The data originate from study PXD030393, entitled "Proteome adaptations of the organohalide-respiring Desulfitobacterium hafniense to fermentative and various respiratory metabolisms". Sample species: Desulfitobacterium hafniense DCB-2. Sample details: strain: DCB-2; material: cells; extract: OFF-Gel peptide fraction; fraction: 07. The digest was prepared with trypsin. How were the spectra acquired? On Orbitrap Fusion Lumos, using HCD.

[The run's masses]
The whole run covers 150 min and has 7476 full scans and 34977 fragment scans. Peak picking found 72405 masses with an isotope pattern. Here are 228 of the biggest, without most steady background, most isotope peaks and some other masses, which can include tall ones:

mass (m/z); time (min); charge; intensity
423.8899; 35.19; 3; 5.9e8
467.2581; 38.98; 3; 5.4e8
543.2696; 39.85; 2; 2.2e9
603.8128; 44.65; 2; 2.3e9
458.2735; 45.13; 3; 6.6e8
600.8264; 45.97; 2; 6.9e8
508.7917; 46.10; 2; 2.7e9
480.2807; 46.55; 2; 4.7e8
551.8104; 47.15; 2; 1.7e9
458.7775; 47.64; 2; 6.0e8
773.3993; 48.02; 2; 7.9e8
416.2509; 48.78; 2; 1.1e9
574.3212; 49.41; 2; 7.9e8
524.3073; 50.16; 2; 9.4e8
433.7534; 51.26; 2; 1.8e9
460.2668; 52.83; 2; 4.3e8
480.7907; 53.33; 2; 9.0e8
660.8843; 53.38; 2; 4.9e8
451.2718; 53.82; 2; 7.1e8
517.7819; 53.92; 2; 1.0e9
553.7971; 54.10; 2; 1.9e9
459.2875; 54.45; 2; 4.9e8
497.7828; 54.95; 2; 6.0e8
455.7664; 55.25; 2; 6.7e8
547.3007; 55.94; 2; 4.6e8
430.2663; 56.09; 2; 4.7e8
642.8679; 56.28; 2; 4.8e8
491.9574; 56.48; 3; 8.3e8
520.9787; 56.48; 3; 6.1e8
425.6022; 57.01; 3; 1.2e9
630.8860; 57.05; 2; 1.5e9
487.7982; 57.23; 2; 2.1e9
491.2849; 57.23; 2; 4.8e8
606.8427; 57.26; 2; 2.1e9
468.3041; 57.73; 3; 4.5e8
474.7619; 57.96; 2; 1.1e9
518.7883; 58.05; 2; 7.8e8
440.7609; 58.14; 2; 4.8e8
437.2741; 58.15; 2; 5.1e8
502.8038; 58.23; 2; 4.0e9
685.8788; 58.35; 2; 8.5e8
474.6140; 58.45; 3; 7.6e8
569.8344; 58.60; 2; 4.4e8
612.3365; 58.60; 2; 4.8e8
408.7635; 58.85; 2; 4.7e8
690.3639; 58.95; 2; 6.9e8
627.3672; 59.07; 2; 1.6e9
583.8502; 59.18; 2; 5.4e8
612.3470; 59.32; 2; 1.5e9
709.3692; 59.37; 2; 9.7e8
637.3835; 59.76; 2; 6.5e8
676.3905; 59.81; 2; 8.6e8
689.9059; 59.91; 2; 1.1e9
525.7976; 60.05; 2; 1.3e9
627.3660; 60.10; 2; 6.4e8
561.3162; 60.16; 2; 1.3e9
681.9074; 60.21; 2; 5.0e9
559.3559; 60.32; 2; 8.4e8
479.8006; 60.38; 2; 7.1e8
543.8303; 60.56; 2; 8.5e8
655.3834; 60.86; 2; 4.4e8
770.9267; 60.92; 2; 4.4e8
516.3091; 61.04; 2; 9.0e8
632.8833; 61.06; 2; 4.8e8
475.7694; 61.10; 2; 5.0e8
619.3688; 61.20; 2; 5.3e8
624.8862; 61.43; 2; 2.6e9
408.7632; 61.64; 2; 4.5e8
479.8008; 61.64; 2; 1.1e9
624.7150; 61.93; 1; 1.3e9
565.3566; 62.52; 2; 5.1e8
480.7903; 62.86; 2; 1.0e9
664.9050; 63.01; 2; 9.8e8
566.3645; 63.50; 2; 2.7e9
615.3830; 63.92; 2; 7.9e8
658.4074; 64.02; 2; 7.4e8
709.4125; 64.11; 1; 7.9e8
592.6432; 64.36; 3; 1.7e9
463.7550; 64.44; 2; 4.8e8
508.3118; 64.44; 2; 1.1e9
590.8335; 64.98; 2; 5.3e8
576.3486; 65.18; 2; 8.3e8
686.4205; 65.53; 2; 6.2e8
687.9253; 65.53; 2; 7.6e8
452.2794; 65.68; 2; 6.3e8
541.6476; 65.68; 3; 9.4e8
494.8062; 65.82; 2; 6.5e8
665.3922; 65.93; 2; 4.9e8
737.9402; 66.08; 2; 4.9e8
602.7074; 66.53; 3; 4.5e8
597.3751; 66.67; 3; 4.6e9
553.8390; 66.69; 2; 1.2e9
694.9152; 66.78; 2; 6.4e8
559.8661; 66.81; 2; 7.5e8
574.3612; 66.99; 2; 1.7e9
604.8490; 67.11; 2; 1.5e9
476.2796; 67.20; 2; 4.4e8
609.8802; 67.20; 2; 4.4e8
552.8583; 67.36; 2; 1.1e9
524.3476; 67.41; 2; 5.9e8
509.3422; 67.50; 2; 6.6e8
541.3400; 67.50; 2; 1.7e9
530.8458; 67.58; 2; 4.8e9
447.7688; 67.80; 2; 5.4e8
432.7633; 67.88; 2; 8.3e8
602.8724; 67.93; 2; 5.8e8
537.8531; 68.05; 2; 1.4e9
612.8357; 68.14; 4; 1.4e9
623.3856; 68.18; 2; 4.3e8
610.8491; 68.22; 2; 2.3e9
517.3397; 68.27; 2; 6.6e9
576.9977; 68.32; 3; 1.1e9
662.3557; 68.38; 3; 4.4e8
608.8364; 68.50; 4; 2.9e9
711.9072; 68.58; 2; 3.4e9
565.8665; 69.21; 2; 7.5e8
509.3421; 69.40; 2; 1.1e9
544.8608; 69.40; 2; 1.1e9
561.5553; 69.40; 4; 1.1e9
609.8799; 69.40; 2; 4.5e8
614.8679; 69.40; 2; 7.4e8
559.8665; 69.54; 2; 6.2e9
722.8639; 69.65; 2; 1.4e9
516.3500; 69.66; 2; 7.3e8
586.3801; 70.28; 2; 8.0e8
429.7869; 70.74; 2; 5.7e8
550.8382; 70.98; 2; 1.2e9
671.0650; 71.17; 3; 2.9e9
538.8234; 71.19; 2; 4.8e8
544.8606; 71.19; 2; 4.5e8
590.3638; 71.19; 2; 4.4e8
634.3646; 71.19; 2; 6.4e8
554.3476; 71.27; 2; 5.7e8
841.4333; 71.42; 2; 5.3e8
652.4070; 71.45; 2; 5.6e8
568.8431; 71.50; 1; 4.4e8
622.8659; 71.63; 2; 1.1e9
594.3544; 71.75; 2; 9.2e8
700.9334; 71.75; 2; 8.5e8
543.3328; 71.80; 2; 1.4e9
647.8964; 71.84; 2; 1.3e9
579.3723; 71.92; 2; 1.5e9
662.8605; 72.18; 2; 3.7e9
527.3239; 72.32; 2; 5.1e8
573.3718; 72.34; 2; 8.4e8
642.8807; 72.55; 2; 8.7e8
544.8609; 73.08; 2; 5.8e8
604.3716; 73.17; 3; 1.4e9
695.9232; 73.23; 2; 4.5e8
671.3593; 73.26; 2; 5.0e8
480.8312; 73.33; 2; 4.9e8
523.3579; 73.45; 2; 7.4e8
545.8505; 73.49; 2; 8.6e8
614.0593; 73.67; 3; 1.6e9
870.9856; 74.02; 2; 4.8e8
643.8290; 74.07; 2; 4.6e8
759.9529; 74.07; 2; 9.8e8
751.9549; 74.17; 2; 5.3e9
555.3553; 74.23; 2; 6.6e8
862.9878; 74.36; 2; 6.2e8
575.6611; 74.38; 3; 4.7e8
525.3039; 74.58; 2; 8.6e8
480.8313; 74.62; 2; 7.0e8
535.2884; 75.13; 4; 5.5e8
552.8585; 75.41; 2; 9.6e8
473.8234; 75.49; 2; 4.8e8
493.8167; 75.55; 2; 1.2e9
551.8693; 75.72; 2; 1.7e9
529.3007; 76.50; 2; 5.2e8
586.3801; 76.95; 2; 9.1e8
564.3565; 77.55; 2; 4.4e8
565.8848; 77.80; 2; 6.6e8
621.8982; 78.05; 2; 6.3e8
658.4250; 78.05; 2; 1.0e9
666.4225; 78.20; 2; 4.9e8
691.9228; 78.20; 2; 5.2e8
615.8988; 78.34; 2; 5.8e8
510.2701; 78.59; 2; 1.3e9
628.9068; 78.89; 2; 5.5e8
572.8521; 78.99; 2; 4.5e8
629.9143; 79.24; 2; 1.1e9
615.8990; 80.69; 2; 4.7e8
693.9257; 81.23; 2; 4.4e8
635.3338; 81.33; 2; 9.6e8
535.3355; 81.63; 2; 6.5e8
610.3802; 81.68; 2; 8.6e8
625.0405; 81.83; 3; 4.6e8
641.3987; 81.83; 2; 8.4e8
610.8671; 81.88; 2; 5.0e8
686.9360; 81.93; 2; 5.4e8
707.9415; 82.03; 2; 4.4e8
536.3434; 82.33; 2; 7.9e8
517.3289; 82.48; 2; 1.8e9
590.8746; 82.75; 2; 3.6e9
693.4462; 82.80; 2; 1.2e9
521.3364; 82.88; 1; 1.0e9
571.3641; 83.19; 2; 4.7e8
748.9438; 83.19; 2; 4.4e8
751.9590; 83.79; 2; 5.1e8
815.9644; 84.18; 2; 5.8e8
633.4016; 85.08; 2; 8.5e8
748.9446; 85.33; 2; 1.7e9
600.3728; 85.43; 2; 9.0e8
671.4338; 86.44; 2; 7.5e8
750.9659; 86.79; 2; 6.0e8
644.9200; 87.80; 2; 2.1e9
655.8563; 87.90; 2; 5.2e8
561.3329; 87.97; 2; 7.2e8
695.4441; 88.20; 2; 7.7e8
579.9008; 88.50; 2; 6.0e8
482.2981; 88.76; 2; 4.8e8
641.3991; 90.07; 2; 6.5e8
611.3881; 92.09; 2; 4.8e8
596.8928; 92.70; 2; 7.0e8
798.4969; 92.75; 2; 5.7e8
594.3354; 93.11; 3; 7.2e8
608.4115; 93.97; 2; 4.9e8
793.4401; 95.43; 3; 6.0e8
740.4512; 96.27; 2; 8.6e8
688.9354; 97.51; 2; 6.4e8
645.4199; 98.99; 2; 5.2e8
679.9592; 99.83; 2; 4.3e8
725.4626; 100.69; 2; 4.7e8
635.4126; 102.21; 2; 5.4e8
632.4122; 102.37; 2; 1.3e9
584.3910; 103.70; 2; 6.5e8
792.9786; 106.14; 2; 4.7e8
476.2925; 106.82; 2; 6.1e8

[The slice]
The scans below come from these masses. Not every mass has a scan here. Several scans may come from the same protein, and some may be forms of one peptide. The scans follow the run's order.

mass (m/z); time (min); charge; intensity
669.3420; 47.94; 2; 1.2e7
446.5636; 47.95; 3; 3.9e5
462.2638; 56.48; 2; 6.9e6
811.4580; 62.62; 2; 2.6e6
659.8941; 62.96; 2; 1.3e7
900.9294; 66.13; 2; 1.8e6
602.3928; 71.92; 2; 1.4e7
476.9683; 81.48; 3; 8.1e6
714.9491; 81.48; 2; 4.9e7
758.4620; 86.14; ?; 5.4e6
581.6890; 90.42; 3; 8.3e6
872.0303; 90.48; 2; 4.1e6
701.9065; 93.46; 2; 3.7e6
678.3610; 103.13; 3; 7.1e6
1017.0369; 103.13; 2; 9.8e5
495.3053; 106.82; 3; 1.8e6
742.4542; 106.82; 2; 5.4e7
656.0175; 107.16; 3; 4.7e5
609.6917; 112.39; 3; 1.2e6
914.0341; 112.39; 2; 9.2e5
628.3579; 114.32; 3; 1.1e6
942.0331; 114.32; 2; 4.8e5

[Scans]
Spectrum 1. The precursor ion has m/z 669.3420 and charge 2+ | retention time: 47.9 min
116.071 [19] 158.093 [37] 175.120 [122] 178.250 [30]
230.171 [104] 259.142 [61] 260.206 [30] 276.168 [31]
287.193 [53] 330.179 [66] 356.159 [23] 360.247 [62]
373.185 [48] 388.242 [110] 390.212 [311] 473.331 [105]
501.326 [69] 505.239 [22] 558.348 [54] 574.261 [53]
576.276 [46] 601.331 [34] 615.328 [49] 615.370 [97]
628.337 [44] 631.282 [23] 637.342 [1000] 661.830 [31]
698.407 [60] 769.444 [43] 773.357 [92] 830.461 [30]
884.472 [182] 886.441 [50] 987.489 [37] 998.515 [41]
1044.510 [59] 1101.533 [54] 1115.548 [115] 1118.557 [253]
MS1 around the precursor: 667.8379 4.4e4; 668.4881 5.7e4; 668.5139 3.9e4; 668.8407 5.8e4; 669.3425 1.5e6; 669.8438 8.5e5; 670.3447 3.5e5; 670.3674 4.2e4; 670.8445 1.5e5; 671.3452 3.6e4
Best hit: [TMT6plex]-GTIGGM[Oxidation]ADNTR [0.99]
Protein: FAD-dependent pyridine nucleotide-disulphide oxidoreductase (Dhaf_0860, B8FX37)
Fragment ions: 175.12 y1 +R | 276.17 y2 +T | 390.21 y3 +N | 505.24 y4 +D | 576.28 y5 +A | 287.19 b1 +[TMT6plex]-G | 388.24 b2 +T | 501.33 b3 +I | 558.35 b4 +G | 615.37 b5 +G | 158.09 y1-NH3 | 259.14 y2-NH3 | 373.19 y3-NH3 | 773.36 y8-CH4SO | 886.44 y9-CH4SO | 987.49 y10-CH4SO | 698.41 b6-CH4SO | 769.44 b7-CH4SO | 884.47 b8-CH4SO | 998.52 b9-CH4SO | 1044.51 b9-H2O | 360.25 a2 | 473.33 a3 | 637.34 precursor-CH4SO(2+) | 230.17 cleaved tag

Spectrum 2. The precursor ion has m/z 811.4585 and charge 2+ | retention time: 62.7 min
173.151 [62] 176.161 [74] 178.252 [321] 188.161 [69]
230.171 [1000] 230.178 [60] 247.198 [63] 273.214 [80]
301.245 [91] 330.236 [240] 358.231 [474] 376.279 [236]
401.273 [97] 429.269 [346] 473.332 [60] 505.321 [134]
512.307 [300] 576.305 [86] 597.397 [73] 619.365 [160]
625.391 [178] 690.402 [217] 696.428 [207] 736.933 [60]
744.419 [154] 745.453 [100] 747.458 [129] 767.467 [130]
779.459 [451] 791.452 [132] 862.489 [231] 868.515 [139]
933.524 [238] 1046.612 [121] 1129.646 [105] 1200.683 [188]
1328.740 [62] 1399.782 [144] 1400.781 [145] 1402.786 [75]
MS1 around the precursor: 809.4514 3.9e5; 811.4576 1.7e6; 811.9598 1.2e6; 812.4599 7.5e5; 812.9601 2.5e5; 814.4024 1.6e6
Best hit: [TMT6plex]-QAM[Oxidation]LAATANEK[TMT6plex] [0.99]
Protein: S-adenosyl-L-methionine-dependent methyltransferase (Dhaf_1131, B8FZW7)
Fragment ions: 376.28 y1 +K[TMT6plex] | 505.32 y2 +E | 619.37 y3 +N | 690.40 y4 +A | 791.45 y5 +T | 862.49 y6 +A | 933.52 y7 +A | 1046.61 y8 +L | 358.23 b1 +[TMT6plex]-Q | 429.27 b2 +A | 576.31 b3 +M[Oxidation] | 1129.65 y9-CH4SO | 1200.68 y10-CH4SO | 512.31 b3-CH4SO | 625.39 b4-CH4SO | 696.43 b5-CH4SO | 767.47 b6-CH4SO | 868.52 b7-CH4SO | 330.24 a1 | 401.27 a2 | 779.46 precursor-CH4SO(2+) | 230.17 cleaved tag

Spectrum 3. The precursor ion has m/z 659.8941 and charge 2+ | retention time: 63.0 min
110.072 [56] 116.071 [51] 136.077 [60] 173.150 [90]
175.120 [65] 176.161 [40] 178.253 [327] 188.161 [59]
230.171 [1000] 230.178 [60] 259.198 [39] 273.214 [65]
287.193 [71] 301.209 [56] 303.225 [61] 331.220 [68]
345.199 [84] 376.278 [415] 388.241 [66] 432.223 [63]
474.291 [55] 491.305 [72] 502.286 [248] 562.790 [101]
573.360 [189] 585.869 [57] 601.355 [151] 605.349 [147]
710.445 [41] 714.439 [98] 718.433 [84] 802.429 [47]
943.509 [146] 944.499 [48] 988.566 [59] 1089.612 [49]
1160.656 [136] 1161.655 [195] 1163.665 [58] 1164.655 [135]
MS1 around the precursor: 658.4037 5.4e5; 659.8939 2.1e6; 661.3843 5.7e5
Best hit: [TMT6plex]-TGNVINDK[TMT6plex] [0.99]
Protein: Cupin 2 conserved barrel domain protein (Dhaf_4683, B8FXS9)
Fragment ions: 376.28 y1 +K[TMT6plex] | 491.31 y2 +D | 605.35 y3 +N | 718.43 y4 +I | 988.57 y7 +GNV | 331.22 b1 +[TMT6plex]-T | 388.24 b2 +G | 502.29 b3 +N | 601.36 b4 +V | 714.44 b5 +I | 943.51 b7 +ND | 303.23 a1 | 474.29 a3 | 573.36 a4 | 230.17 cleaved tag

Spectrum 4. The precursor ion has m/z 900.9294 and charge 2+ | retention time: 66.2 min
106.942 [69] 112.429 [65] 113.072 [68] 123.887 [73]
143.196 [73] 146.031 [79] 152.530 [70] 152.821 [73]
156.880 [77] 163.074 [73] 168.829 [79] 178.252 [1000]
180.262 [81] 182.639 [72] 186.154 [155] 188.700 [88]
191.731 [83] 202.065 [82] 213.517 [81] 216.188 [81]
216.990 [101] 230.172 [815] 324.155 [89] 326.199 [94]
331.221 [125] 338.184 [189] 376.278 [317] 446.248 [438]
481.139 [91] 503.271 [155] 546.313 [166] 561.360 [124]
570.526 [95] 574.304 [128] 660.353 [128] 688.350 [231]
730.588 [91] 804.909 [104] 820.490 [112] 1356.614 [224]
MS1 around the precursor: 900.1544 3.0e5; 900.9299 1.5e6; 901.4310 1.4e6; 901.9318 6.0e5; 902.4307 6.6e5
Best hit: no reliable match

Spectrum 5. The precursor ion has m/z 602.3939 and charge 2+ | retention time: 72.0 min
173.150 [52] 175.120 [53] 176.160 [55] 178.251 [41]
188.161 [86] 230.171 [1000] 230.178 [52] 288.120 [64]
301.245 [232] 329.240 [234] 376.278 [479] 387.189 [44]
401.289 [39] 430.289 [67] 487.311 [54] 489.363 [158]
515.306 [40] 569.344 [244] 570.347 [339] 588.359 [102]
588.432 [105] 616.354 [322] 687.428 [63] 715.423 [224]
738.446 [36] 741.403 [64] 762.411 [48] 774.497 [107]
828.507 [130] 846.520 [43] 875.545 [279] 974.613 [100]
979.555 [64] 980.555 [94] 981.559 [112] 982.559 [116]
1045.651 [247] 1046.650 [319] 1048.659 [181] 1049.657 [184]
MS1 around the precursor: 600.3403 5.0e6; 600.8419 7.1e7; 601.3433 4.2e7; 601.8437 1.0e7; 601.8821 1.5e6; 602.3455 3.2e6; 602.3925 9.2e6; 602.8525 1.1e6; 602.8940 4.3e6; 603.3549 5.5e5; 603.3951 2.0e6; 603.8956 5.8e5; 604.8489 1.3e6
Best hit: [TMT6plex]-VTGEVIK[TMT6plex] [0.99]
Protein: 1-deoxy-D-xylulose-5-phosphate synthase (dxs, B8FQ45)
Fragment ions: 376.28 y1 +K[TMT6plex] | 489.36 y2 +I | 588.43 y3 +V | 774.50 y5 +GE | 875.55 y6 +T | 329.24 b1 +[TMT6plex]-V | 430.29 b2 +T | 487.31 b3 +G | 616.35 b4 +E | 715.42 b5 +V | 828.51 b6 +I | 301.25 a1 | 588.36 a4 | 687.43 a5 | 288.12 internal-TGE | 387.19 internal-TGEV | 230.17 cleaved tag

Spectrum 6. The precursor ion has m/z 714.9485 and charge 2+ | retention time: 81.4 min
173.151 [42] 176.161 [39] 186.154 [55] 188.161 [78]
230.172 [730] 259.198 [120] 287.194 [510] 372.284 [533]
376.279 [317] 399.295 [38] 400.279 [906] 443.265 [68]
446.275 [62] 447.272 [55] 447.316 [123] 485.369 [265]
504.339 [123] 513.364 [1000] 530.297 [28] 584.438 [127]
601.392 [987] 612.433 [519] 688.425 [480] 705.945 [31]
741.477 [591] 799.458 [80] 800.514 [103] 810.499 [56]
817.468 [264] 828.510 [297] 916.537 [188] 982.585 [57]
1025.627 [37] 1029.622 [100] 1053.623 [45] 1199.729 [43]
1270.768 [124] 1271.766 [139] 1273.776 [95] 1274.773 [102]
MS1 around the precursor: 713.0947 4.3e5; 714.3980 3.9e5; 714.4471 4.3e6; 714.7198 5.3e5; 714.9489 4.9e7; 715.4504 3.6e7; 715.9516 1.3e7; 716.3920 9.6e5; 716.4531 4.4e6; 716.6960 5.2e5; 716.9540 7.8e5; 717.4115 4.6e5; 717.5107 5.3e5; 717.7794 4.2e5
Best hit: [TMT6plex]-GLLVESPGAK[TMT6plex] [0.99]
Protein: Asparagine--tRNA ligase (asnS, Q24MK1)
Fragment ions: 376.28 y1 +K[TMT6plex] | 447.32 y2 +A | 504.34 y3 +G | 601.39 y4 +P | 688.43 y5 +S | 817.47 y6 +E | 916.54 y7 +V | 1029.62 y8 +L | 287.19 b1 +[TMT6plex]-G | 400.28 b2 +L | 513.36 b3 +L | 612.43 b4 +V | 741.48 b5 +E | 828.51 b6 +S | 982.59 b8 +PG | 1053.62 b9 +A | 799.46 y6-H2O | 810.50 b6-H2O | 259.20 a1 | 372.28 a2 | 485.37 a3 | 584.44 a4 | 800.51 a6 | 1025.63 a9 | 705.95 precursor-H2O(2+) | 230.17 cleaved tag

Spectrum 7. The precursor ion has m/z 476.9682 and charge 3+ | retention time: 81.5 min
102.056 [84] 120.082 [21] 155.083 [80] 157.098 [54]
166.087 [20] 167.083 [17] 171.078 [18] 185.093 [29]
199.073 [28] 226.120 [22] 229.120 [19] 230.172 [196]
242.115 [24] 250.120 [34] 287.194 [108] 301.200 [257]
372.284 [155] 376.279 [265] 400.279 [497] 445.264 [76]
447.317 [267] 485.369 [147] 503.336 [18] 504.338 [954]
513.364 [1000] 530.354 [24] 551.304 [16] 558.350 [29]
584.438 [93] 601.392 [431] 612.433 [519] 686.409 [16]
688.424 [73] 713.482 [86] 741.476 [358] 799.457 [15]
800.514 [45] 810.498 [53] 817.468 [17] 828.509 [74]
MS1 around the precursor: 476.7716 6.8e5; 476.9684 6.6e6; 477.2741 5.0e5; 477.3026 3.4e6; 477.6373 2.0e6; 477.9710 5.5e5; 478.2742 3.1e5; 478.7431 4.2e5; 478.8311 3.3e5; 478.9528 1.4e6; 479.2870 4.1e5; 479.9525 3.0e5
Same neutral mass as scan 6, at another charge and at about the same time. Shared peaks include that scan's b5, b6, y1, y2, y3, y4, y5 and y6.
Best hit: [TMT6plex]-GLLVESPGAK[TMT6plex] [0.99]
Protein: Asparagine--tRNA ligase (asnS, Q24MK1)
Fragment ions: 376.28 y1 +K[TMT6plex] | 447.32 y2 +A | 504.34 y3 +G | 601.39 y4 +P | 301.20 y4(2+) | 688.42 y5 +S | 817.47 y6 +E | 287.19 b1 +[TMT6plex]-G | 400.28 b2 +L | 513.36 b3 +L | 612.43 b4 +V | 741.48 b5 +E | 828.51 b6 +S | 799.46 y6-H2O | 810.50 b6-H2O | 372.28 a2 | 485.37 a3 | 584.44 a4 | 713.48 a5 | 800.51 a6 | 155.08 internal-PG | 157.10 internal-SP-CO | 167.08 internal-SP-H2O | 185.09 internal-SP | 226.12 internal-PGA | 229.12 internal-VE | 242.12 internal-SPG | 102.06 immonium E | 230.17 cleaved tag

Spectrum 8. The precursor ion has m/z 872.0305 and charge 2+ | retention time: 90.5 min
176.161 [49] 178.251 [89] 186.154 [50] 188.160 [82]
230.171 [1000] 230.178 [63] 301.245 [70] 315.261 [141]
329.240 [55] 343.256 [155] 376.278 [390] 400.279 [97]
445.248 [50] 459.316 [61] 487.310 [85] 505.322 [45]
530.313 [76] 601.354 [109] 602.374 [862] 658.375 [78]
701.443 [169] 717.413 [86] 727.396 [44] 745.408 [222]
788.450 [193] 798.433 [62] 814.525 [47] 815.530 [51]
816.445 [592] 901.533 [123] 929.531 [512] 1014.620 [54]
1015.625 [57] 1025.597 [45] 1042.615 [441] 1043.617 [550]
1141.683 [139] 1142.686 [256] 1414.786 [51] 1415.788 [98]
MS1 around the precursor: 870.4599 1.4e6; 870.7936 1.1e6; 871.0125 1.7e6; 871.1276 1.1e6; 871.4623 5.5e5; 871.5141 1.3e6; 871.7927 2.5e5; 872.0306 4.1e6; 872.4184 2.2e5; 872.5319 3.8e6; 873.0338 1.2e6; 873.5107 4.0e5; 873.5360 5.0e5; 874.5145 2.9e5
Best hit: [TMT6plex]-LGSNGSAILVPEK[TMT6plex] [0.99]
Protein: Flagellar M-ring protein (Dhaf_4150, B8FTR6)
Fragment ions: 376.28 y1 +K[TMT6plex] | 505.32 y2 +E | 602.37 y3 +P | 701.44 y4 +V | 814.53 y5 +L | 343.26 b1 +[TMT6plex]-L | 400.28 b2 +G | 487.31 b3 +S | 601.35 b4 +N | 658.38 b5 +G | 745.41 b6 +S | 816.45 b7 +A | 929.53 b8 +I | 1042.62 b9 +L | 1141.68 b10 +V | 727.40 b6-H2O | 798.43 b7-H2O | 1025.60 b9-NH3 | 315.26 a1 | 459.32 a3 | 717.41 a6 | 788.45 a7 | 901.53 a8 | 1014.62 a9 | 230.17 cleaved tag | 1015.63 a9 iso1 | 1043.62 b9 iso1

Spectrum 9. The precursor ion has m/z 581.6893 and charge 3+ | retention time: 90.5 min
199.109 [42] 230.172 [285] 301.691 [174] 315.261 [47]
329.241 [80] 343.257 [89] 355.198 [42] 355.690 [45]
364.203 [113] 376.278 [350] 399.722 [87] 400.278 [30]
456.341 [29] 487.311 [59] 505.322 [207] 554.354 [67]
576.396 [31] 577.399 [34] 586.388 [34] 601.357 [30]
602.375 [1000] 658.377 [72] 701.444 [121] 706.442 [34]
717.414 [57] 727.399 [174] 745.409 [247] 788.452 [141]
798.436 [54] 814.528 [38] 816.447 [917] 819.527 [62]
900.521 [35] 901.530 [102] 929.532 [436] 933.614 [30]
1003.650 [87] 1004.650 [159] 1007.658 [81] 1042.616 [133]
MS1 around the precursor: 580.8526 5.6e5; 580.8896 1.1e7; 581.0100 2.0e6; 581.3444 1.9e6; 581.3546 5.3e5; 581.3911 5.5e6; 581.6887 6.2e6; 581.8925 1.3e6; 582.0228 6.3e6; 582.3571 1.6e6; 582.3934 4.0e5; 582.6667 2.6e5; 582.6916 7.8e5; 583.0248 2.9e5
The same neutral mass as scan 8, in a different charge state and at about the same time. Recurring here: scan 8's b7, b8, b9, y1, y2, y3, y4 and y5.
Best hit: [TMT6plex]-LGSNGSAILVPEK[TMT6plex] [0.99]
Protein: Flagellar M-ring protein (Dhaf_4150, B8FTR6)
Fragment ions: 376.28 y1 +K[TMT6plex] | 505.32 y2 +E | 602.38 y3 +P | 301.69 y3(2+) | 701.44 y4 +V | 814.53 y5 +L | 343.26 b1 +[TMT6plex]-L | 400.28 b2 +G | 487.31 b3 +S | 601.36 b4 +N | 658.38 b5 +G | 745.41 b6 +S | 816.45 b7 +A | 929.53 b8 +I | 1042.62 b9 +L | 727.40 b6-H2O | 798.44 b7-H2O | 315.26 a1 | 717.41 a6 | 788.45 a7 | 901.53 a8 | 230.17 cleaved tag

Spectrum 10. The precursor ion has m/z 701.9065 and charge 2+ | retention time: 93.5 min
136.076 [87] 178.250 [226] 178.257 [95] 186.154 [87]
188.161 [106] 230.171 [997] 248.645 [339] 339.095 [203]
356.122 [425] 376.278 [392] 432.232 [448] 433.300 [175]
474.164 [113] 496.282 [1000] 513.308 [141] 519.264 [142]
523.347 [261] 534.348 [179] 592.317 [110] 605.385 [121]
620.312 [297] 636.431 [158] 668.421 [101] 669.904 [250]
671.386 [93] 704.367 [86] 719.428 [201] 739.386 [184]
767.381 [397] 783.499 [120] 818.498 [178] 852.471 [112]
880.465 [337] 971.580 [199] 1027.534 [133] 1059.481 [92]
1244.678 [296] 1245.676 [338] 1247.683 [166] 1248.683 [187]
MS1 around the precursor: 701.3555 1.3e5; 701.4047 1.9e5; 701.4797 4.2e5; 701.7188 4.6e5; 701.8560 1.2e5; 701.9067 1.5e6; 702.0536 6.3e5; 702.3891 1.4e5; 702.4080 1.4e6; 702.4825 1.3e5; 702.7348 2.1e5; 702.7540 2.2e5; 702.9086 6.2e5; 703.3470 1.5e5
Best hit: [TMT6plex]-SDSTFLFK[TMT6plex] [0.99]
Protein: Transcriptional regulator, PadR-like family (Dhaf_3375, B8G2P3)
Fragment ions: 376.28 y1 +K[TMT6plex] | 523.35 y2 +F | 636.43 y3 +L | 783.50 y4 +F | 971.58 y6 +ST | 432.23 b2 +[TMT6plex]-SD | 519.26 b3 +S | 620.31 b4 +T | 767.38 b5 +F | 880.47 b6 +L | 1027.53 b7 +F | 592.32 a4 | 739.39 a5 | 852.47 a6 | 230.17 cleaved tag

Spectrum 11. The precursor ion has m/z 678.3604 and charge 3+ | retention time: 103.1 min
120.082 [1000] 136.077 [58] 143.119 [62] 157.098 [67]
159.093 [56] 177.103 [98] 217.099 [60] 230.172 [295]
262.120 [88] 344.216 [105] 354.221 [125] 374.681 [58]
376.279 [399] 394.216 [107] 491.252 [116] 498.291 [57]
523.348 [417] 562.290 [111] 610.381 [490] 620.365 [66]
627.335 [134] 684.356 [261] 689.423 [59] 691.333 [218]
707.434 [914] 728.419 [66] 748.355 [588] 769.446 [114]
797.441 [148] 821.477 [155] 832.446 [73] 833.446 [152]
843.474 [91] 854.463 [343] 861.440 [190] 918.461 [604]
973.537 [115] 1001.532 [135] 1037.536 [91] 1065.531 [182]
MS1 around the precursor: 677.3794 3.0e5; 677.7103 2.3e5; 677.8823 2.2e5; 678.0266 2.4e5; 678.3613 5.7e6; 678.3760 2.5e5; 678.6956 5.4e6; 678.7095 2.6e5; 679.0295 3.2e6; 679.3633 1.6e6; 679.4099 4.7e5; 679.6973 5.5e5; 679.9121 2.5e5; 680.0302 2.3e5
Best hit: [TMT6plex]-NM[Oxidation]AEGIGFFNPSFK[TMT6plex] [0.99]
Protein: S-adenosyl-L-methionine-dependent methyltransferase (Dhaf_1131, B8FZW7)
Fragment ions: 376.28 y1 +K[TMT6plex] | 523.35 y2 +F | 610.38 y3 +S | 707.43 y4 +P | 354.22 y4(2+) | 821.48 y5 +N | 344.22 b1 +[TMT6plex]-N | 491.25 b2 +M[Oxidation] | 562.29 b3 +A | 691.33 b4 +E | 748.36 b5 +G | 861.44 b6 +I | 918.46 b7 +G | 1065.53 b8 +F | 689.42 y4-H2O | 498.29 b3-CH4SO | 627.34 b4-CH4SO | 684.36 b5-CH4SO | 797.44 b6-CH4SO | 854.46 b7-CH4SO | 1001.53 b8-CH4SO | 833.45 a6 | 1037.54 a8 | 262.12 internal-FN | 120.08 immonium F | 230.17 cleaved tag

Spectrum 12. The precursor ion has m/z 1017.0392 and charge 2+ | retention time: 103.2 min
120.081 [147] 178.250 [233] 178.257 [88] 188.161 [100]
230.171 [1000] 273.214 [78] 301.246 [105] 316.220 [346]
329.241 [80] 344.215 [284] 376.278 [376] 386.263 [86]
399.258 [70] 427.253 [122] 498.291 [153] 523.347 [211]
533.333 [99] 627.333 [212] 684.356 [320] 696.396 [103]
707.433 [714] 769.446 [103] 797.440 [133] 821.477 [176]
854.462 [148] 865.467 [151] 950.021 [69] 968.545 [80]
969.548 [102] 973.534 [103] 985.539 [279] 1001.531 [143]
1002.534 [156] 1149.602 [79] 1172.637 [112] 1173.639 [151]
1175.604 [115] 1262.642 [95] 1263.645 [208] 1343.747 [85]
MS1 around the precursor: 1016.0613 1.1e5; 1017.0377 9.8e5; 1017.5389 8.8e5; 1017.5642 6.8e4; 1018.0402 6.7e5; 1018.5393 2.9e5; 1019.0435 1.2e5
The same neutral mass as scan 11, at another charge and at about the same time. Recurring here: scan 11's b1, y1, y2, y4 and y5.
Best hit: [TMT6plex]-NM[Oxidation]AEGIGFFNPSFK[TMT6plex] [0.99]
Protein: S-adenosyl-L-methionine-dependent methyltransferase (Dhaf_1131, B8FZW7)
Fragment ions: 376.28 y1 +K[TMT6plex] | 523.35 y2 +F | 707.43 y4 +PS | 821.48 y5 +N | 968.55 y6 +F | 1172.64 y8 +GF | 344.22 b1 +[TMT6plex]-N | 427.25 b2-CH4SO | 498.29 b3-CH4SO | 627.33 b4-CH4SO | 684.36 b5-CH4SO | 797.44 b6-CH4SO | 854.46 b7-CH4SO | 1001.53 b8-CH4SO | 1262.64 b10-CH4SO | 316.22 a1 | 120.08 immonium F | 230.17 cleaved tag | 1002.53 b8-CH4SO iso1 | 1173.64 y8 iso1

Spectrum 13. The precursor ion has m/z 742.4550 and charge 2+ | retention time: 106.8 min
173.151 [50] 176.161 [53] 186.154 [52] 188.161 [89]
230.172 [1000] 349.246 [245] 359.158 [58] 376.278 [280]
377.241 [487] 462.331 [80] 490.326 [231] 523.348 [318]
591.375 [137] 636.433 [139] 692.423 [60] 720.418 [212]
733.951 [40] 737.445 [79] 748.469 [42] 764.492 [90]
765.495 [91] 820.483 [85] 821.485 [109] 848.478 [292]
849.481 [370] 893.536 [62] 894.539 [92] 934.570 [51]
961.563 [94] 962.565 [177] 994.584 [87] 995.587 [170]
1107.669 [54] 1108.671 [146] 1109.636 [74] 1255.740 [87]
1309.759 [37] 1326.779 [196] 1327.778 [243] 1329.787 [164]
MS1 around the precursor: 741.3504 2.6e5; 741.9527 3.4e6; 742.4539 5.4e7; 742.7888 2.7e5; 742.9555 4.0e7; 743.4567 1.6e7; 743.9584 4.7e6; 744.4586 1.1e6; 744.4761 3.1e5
Best hit: [TMT6plex]-FLTEQIFK[TMT6plex] [0.99]
Protein: Asparagine--tRNA ligase (asnS, Q24MK1)
Fragment ions: 376.28 y1 +K[TMT6plex] | 523.35 y2 +F | 636.43 y3 +I | 764.49 y4 +Q | 893.54 y5 +E | 994.58 y6 +T | 1107.67 y7 +L | 377.24 b1 +[TMT6plex]-F | 490.33 b2 +L | 591.38 b3 +T | 720.42 b4 +E | 848.48 b5 +Q | 961.56 b6 +I | 349.25 a1 | 462.33 a2 | 692.42 a4 | 820.48 a5 | 359.16 internal-TEQ | 230.17 cleaved tag

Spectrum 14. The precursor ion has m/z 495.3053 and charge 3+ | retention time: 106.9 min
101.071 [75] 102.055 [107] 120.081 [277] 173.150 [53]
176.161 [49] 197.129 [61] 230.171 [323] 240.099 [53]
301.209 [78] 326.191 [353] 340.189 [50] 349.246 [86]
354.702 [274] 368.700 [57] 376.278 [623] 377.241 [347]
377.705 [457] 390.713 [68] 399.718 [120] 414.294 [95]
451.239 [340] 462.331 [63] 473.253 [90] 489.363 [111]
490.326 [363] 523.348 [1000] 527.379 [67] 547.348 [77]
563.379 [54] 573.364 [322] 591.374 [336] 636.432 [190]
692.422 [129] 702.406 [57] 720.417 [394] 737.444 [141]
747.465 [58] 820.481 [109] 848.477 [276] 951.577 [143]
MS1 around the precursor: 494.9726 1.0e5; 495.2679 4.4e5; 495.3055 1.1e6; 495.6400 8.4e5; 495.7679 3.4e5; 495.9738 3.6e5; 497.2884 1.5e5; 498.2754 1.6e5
Same neutral mass as scan 13, in a different charge state and at about the same time. The peaks in common include that scan's b1, b2, b3, b4, b5, y1, y2 and y3.
Best hit: [TMT6plex]-FLTEQIFK[TMT6plex] [0.99]
Protein: Asparagine--tRNA ligase (asnS, Q24MK1)
Fragment ions: 376.28 y1 +K[TMT6plex] | 523.35 y2 +F | 636.43 y3 +I | 377.24 b1 +[TMT6plex]-F | 490.33 b2 +L | 591.37 b3 +T | 720.42 b4 +E | 848.48 b5 +Q | 747.47 y4-NH3 | 573.36 b3-H2O | 702.41 b4-H2O | 349.25 a1 | 462.33 a2 | 563.38 a3 | 692.42 a4 | 820.48 a5 | 101.07 immonium Q | 102.06 immonium E | 120.08 immonium F | 230.17 cleaved tag

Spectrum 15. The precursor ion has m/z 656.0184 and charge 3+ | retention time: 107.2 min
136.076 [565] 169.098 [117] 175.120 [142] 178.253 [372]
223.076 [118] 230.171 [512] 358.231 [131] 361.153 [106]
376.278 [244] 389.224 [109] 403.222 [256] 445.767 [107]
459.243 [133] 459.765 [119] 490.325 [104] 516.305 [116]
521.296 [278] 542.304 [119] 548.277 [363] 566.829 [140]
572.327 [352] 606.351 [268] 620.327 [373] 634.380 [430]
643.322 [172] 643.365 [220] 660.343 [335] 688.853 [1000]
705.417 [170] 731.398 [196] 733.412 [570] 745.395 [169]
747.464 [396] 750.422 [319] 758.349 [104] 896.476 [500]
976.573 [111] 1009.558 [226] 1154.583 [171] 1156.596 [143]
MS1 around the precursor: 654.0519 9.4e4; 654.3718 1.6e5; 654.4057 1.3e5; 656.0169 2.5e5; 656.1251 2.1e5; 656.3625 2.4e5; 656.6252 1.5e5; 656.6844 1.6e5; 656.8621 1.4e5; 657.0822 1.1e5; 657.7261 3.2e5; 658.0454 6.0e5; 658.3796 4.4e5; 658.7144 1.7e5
Best hit: [TMT6plex]-QYLILGAGYDSFAYR [0.95]
Protein: S-adenosyl-L-methionine-dependent methyltransferase (Dhaf_1131, B8FZW7)
Fragment ions: 175.12 y1 +R | 643.32 y5 | 758.35 y6 +D | 358.23 b1 +[TMT6plex]-Q | 521.30 b2 +Y | 634.38 b3 +L | 747.46 b4 +I | 136.08 immonium Y | 230.17 cleaved tag

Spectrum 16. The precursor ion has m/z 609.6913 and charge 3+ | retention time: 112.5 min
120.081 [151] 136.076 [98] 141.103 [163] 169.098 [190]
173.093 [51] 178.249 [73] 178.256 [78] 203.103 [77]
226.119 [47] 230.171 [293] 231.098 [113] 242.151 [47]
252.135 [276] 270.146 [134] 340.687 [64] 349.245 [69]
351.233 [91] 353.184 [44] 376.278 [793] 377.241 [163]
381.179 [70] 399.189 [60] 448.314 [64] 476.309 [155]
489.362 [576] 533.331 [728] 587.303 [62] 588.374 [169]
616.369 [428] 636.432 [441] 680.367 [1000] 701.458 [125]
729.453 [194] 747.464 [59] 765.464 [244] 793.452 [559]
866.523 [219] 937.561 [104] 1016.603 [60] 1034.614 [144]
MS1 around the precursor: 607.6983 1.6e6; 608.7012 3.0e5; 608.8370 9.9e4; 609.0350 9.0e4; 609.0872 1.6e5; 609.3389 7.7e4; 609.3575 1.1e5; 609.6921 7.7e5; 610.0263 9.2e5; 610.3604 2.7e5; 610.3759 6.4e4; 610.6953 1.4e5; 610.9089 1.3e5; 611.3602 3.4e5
Best hit: [TMT6plex]-FVGM[Oxidation]IPATEFLK[TMT6plex] [0.99]
Protein: FAD-dependent pyridine nucleotide-disulphide oxidoreductase (Dhaf_0860, B8FX37)
Fragment ions: 376.28 y1 +K[TMT6plex] | 489.36 y2 +L | 636.43 y3 +F | 866.52 y5 +TE | 937.56 y6 +A | 1034.61 y7 +P | 377.24 b1 +[TMT6plex]-F | 476.31 b2 +V | 533.33 b3 +G | 680.37 b4 +M[Oxidation] | 793.45 b5 +I | 747.46 y4-H2O | 1016.60 y7-H2O | 616.37 b4-CH4SO | 729.45 b5-CH4SO | 349.25 a1 | 448.31 a2 | 141.10 internal-PA-CO | 169.10 internal-PA | 173.09 internal-AT | 203.10 internal-TE-CO | 231.10 internal-TE | 252.14 internal-PAT-H2O | 270.15 internal-PAT | 399.19 internal-PATE | 120.08 immonium F | 230.17 cleaved tag

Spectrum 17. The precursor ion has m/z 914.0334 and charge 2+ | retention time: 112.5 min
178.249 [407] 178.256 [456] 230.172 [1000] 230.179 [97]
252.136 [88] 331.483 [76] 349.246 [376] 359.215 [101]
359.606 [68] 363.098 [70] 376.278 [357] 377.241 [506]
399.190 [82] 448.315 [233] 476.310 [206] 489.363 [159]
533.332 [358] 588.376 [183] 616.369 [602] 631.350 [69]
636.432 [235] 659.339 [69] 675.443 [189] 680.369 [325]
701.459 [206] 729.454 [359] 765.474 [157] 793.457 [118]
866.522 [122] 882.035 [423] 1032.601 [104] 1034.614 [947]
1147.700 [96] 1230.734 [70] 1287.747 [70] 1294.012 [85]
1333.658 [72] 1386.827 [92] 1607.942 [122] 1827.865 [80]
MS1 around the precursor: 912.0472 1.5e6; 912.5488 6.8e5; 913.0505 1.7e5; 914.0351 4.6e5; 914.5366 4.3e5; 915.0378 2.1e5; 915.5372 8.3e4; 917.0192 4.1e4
Same neutral mass as scan 16, at another charge and at about the same time. The peaks in common include that scan's b3, b4, b5, y1, y2, y3, y5 and y7.
Best hit: [TMT6plex]-FVGM[Oxidation]IPATEFLK[TMT6plex] [0.99]
Protein: FAD-dependent pyridine nucleotide-disulphide oxidoreductase (Dhaf_0860, B8FX37)
Fragment ions: 376.28 y1 +K[TMT6plex] | 489.36 y2 +L | 636.43 y3 +F | 765.47 y4 +E | 866.52 y5 +T | 1034.61 y7 +PA | 1147.70 y8 +I | 377.24 b1 +[TMT6plex]-F | 476.31 b2 +V | 533.33 b3 +G | 680.37 b4 +M[Oxidation] | 793.46 b5 +I | 1230.73 y9-CH4SO | 1386.83 y11-CH4SO | 616.37 b4-CH4SO | 729.45 b5-CH4SO | 349.25 a1 | 448.32 a2 | 882.04 precursor-CH4SO(2+) | 399.19 internal-PATE | 230.17 cleaved tag

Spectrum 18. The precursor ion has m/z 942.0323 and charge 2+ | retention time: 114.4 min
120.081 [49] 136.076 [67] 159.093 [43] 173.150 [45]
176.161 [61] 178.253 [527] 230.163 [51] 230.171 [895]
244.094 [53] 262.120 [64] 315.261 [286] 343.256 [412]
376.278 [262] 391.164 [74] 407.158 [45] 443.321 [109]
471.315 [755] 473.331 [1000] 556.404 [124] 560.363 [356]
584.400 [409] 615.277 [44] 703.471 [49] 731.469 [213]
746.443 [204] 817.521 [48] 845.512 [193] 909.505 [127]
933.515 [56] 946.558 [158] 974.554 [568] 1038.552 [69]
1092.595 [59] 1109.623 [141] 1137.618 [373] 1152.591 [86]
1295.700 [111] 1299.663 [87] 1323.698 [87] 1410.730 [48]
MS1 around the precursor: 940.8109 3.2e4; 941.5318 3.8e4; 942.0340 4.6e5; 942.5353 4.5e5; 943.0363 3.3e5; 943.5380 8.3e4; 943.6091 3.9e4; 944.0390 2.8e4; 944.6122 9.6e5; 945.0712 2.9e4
Best hit: [TMT6plex]-LQLFNEYWSPK[TMT6plex] [0.99]
Protein: Cupin 2 conserved barrel domain protein (Dhaf_4683, B8FXS9)
Fragment ions: 376.28 y1 +K[TMT6plex] | 473.33 y2 +P | 560.36 y3 +S | 746.44 y4 +W | 909.51 y5 +Y | 1038.55 y6 +E | 1152.59 y7 +N | 1299.66 y8 +F | 343.26 b1 +[TMT6plex]-L | 471.32 b2 +Q | 584.40 b3 +L | 731.47 b4 +F | 845.51 b5 +N | 974.55 b6 +E | 1137.62 b7 +Y | 1323.70 b8 +W | 1410.73 b9 +S | 315.26 a1 | 443.32 a2 | 556.40 a3 | 703.47 a4 | 817.52 a5 | 946.56 a6 | 1109.62 a7 | 1295.70 a8 | 933.52 precursor-NH3(2+) | 244.09 internal-NE | 262.12 internal-FN | 391.16 internal-FNE | 407.16 internal-NEY | 120.08 immonium F | 136.08 immonium Y | 159.09 immonium W | 230.17 cleaved tag

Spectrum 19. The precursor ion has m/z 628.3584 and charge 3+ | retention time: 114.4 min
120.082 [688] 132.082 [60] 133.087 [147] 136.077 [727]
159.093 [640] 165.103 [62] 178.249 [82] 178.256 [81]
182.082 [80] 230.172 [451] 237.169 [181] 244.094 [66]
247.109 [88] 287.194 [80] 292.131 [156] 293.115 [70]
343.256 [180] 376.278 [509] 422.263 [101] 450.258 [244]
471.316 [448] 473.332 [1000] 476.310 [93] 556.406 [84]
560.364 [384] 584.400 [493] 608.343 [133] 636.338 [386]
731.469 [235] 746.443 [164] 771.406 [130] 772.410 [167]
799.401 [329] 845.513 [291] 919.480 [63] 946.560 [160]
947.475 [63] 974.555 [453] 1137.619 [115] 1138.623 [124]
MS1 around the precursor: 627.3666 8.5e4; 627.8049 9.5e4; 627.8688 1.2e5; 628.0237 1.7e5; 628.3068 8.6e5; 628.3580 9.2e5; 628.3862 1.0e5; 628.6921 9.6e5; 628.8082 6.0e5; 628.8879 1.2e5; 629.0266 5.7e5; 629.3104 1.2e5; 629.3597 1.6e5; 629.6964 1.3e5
Same neutral mass as scan 18, in a different charge state and at about the same time. Shared peaks include that scan's b4, b5, b6, b7, y1, y2, y3 and y4.
Best hit: [TMT6plex]-LQLFNEYWSPK[TMT6plex] [0.99]
Protein: Cupin 2 conserved barrel domain protein (Dhaf_4683, B8FXS9)
Fragment ions: 376.28 y1 +K[TMT6plex] | 473.33 y2 +P | 237.17 y2(2+) | 560.36 y3 +S | 746.44 y4 +W | 343.26 b1 +[TMT6plex]-L | 471.32 b2 +Q | 584.40 b3 +L | 731.47 b4 +F | 845.51 b5 +N | 974.56 b6 +E | 1137.62 b7 +Y | 556.41 a3 | 946.56 a6 | 244.09 internal-NE | 293.12 internal-EY | 120.08 immonium F | 136.08 immonium Y | 159.09 immonium W | 230.17 cleaved tag | 1138.62 b7 iso1

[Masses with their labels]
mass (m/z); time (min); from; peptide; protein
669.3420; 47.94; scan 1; [TMT6plex]-GTIGGM[Oxidation]ADNTR; FAD-dependent pyridine nucleotide-disulphide oxidoreductase (B8FX37)
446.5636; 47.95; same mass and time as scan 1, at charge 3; [TMT6plex]-GTIGGM[Oxidation]ADNTR; FAD-dependent pyridine nucleotide-disulphide oxidoreductase (B8FX37)
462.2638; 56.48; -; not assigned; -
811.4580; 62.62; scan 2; [TMT6plex]-QAM[Oxidation]LAATANEK[TMT6plex]; S-adenosyl-L-methionine-dependent methyltransferase (B8FZW7)
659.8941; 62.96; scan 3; [TMT6plex]-TGNVINDK[TMT6plex]; Cupin 2 conserved barrel domain protein (B8FXS9)
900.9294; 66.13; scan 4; not assigned; -
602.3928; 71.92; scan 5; [TMT6plex]-VTGEVIK[TMT6plex]; dxs
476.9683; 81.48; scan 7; [TMT6plex]-GLLVESPGAK[TMT6plex]; asnS
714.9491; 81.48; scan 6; [TMT6plex]-GLLVESPGAK[TMT6plex]; asnS
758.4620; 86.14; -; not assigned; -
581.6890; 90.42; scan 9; [TMT6plex]-LGSNGSAILVPEK[TMT6plex]; Flagellar M-ring protein (B8FTR6)
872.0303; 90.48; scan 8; [TMT6plex]-LGSNGSAILVPEK[TMT6plex]; Flagellar M-ring protein (B8FTR6)
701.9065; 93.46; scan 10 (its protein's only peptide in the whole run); [TMT6plex]-SDSTFLFK[TMT6plex]; Transcriptional regulator, PadR-like family (B8G2P3) (rests on one peptide)
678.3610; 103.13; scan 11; [TMT6plex]-NM[Oxidation]AEGIGFFNPSFK[TMT6plex]; S-adenosyl-L-methionine-dependent methyltransferase (B8FZW7)
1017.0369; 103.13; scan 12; [TMT6plex]-NM[Oxidation]AEGIGFFNPSFK[TMT6plex]; S-adenosyl-L-methionine-dependent methyltransferase (B8FZW7)
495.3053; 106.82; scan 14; [TMT6plex]-FLTEQIFK[TMT6plex]; asnS
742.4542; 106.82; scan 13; [TMT6plex]-FLTEQIFK[TMT6plex]; asnS
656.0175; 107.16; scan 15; [TMT6plex]-QYLILGAGYDSFAYR; S-adenosyl-L-methionine-dependent methyltransferase (B8FZW7)
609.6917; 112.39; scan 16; [TMT6plex]-FVGM[Oxidation]IPATEFLK[TMT6plex]; FAD-dependent pyridine nucleotide-disulphide oxidoreductase (B8FX37)
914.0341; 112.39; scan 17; [TMT6plex]-FVGM[Oxidation]IPATEFLK[TMT6plex]; FAD-dependent pyridine nucleotide-disulphide oxidoreductase (B8FX37)
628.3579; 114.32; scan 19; [TMT6plex]-LQLFNEYWSPK[TMT6plex]; Cupin 2 conserved barrel domain protein (B8FXS9)
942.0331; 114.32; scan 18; [TMT6plex]-LQLFNEYWSPK[TMT6plex]; Cupin 2 conserved barrel domain protein (B8FXS9)

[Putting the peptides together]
- Scans 1, 16 and 17: 2 peptides of FAD-dependent pyridine nucleotide-disulphide oxidoreductase (Dhaf_0860, B8FX37). These scans cover residues 36-46 and 238-249 of its 403 residues.
- Scans 2, 11, 12 and 15: 3 peptides of S-adenosyl-L-methionine-dependent methyltransferase (Dhaf_1131, B8FZW7). These scans cover residues 47-60, 100-114 and 233-243 of its 304 residues.
- Scans 3, 18 and 19: 2 peptides of Cupin 2 conserved barrel domain protein (Dhaf_4683, B8FXS9). These scans cover residues 15-25 and 109-116 of its 124 residues.
- Scans 6, 7, 13 and 14: 2 peptides of Asparagine--tRNA ligase (asnS, Q24MK1). These scans cover residues 77-86 and 341-348 of its 463 residues.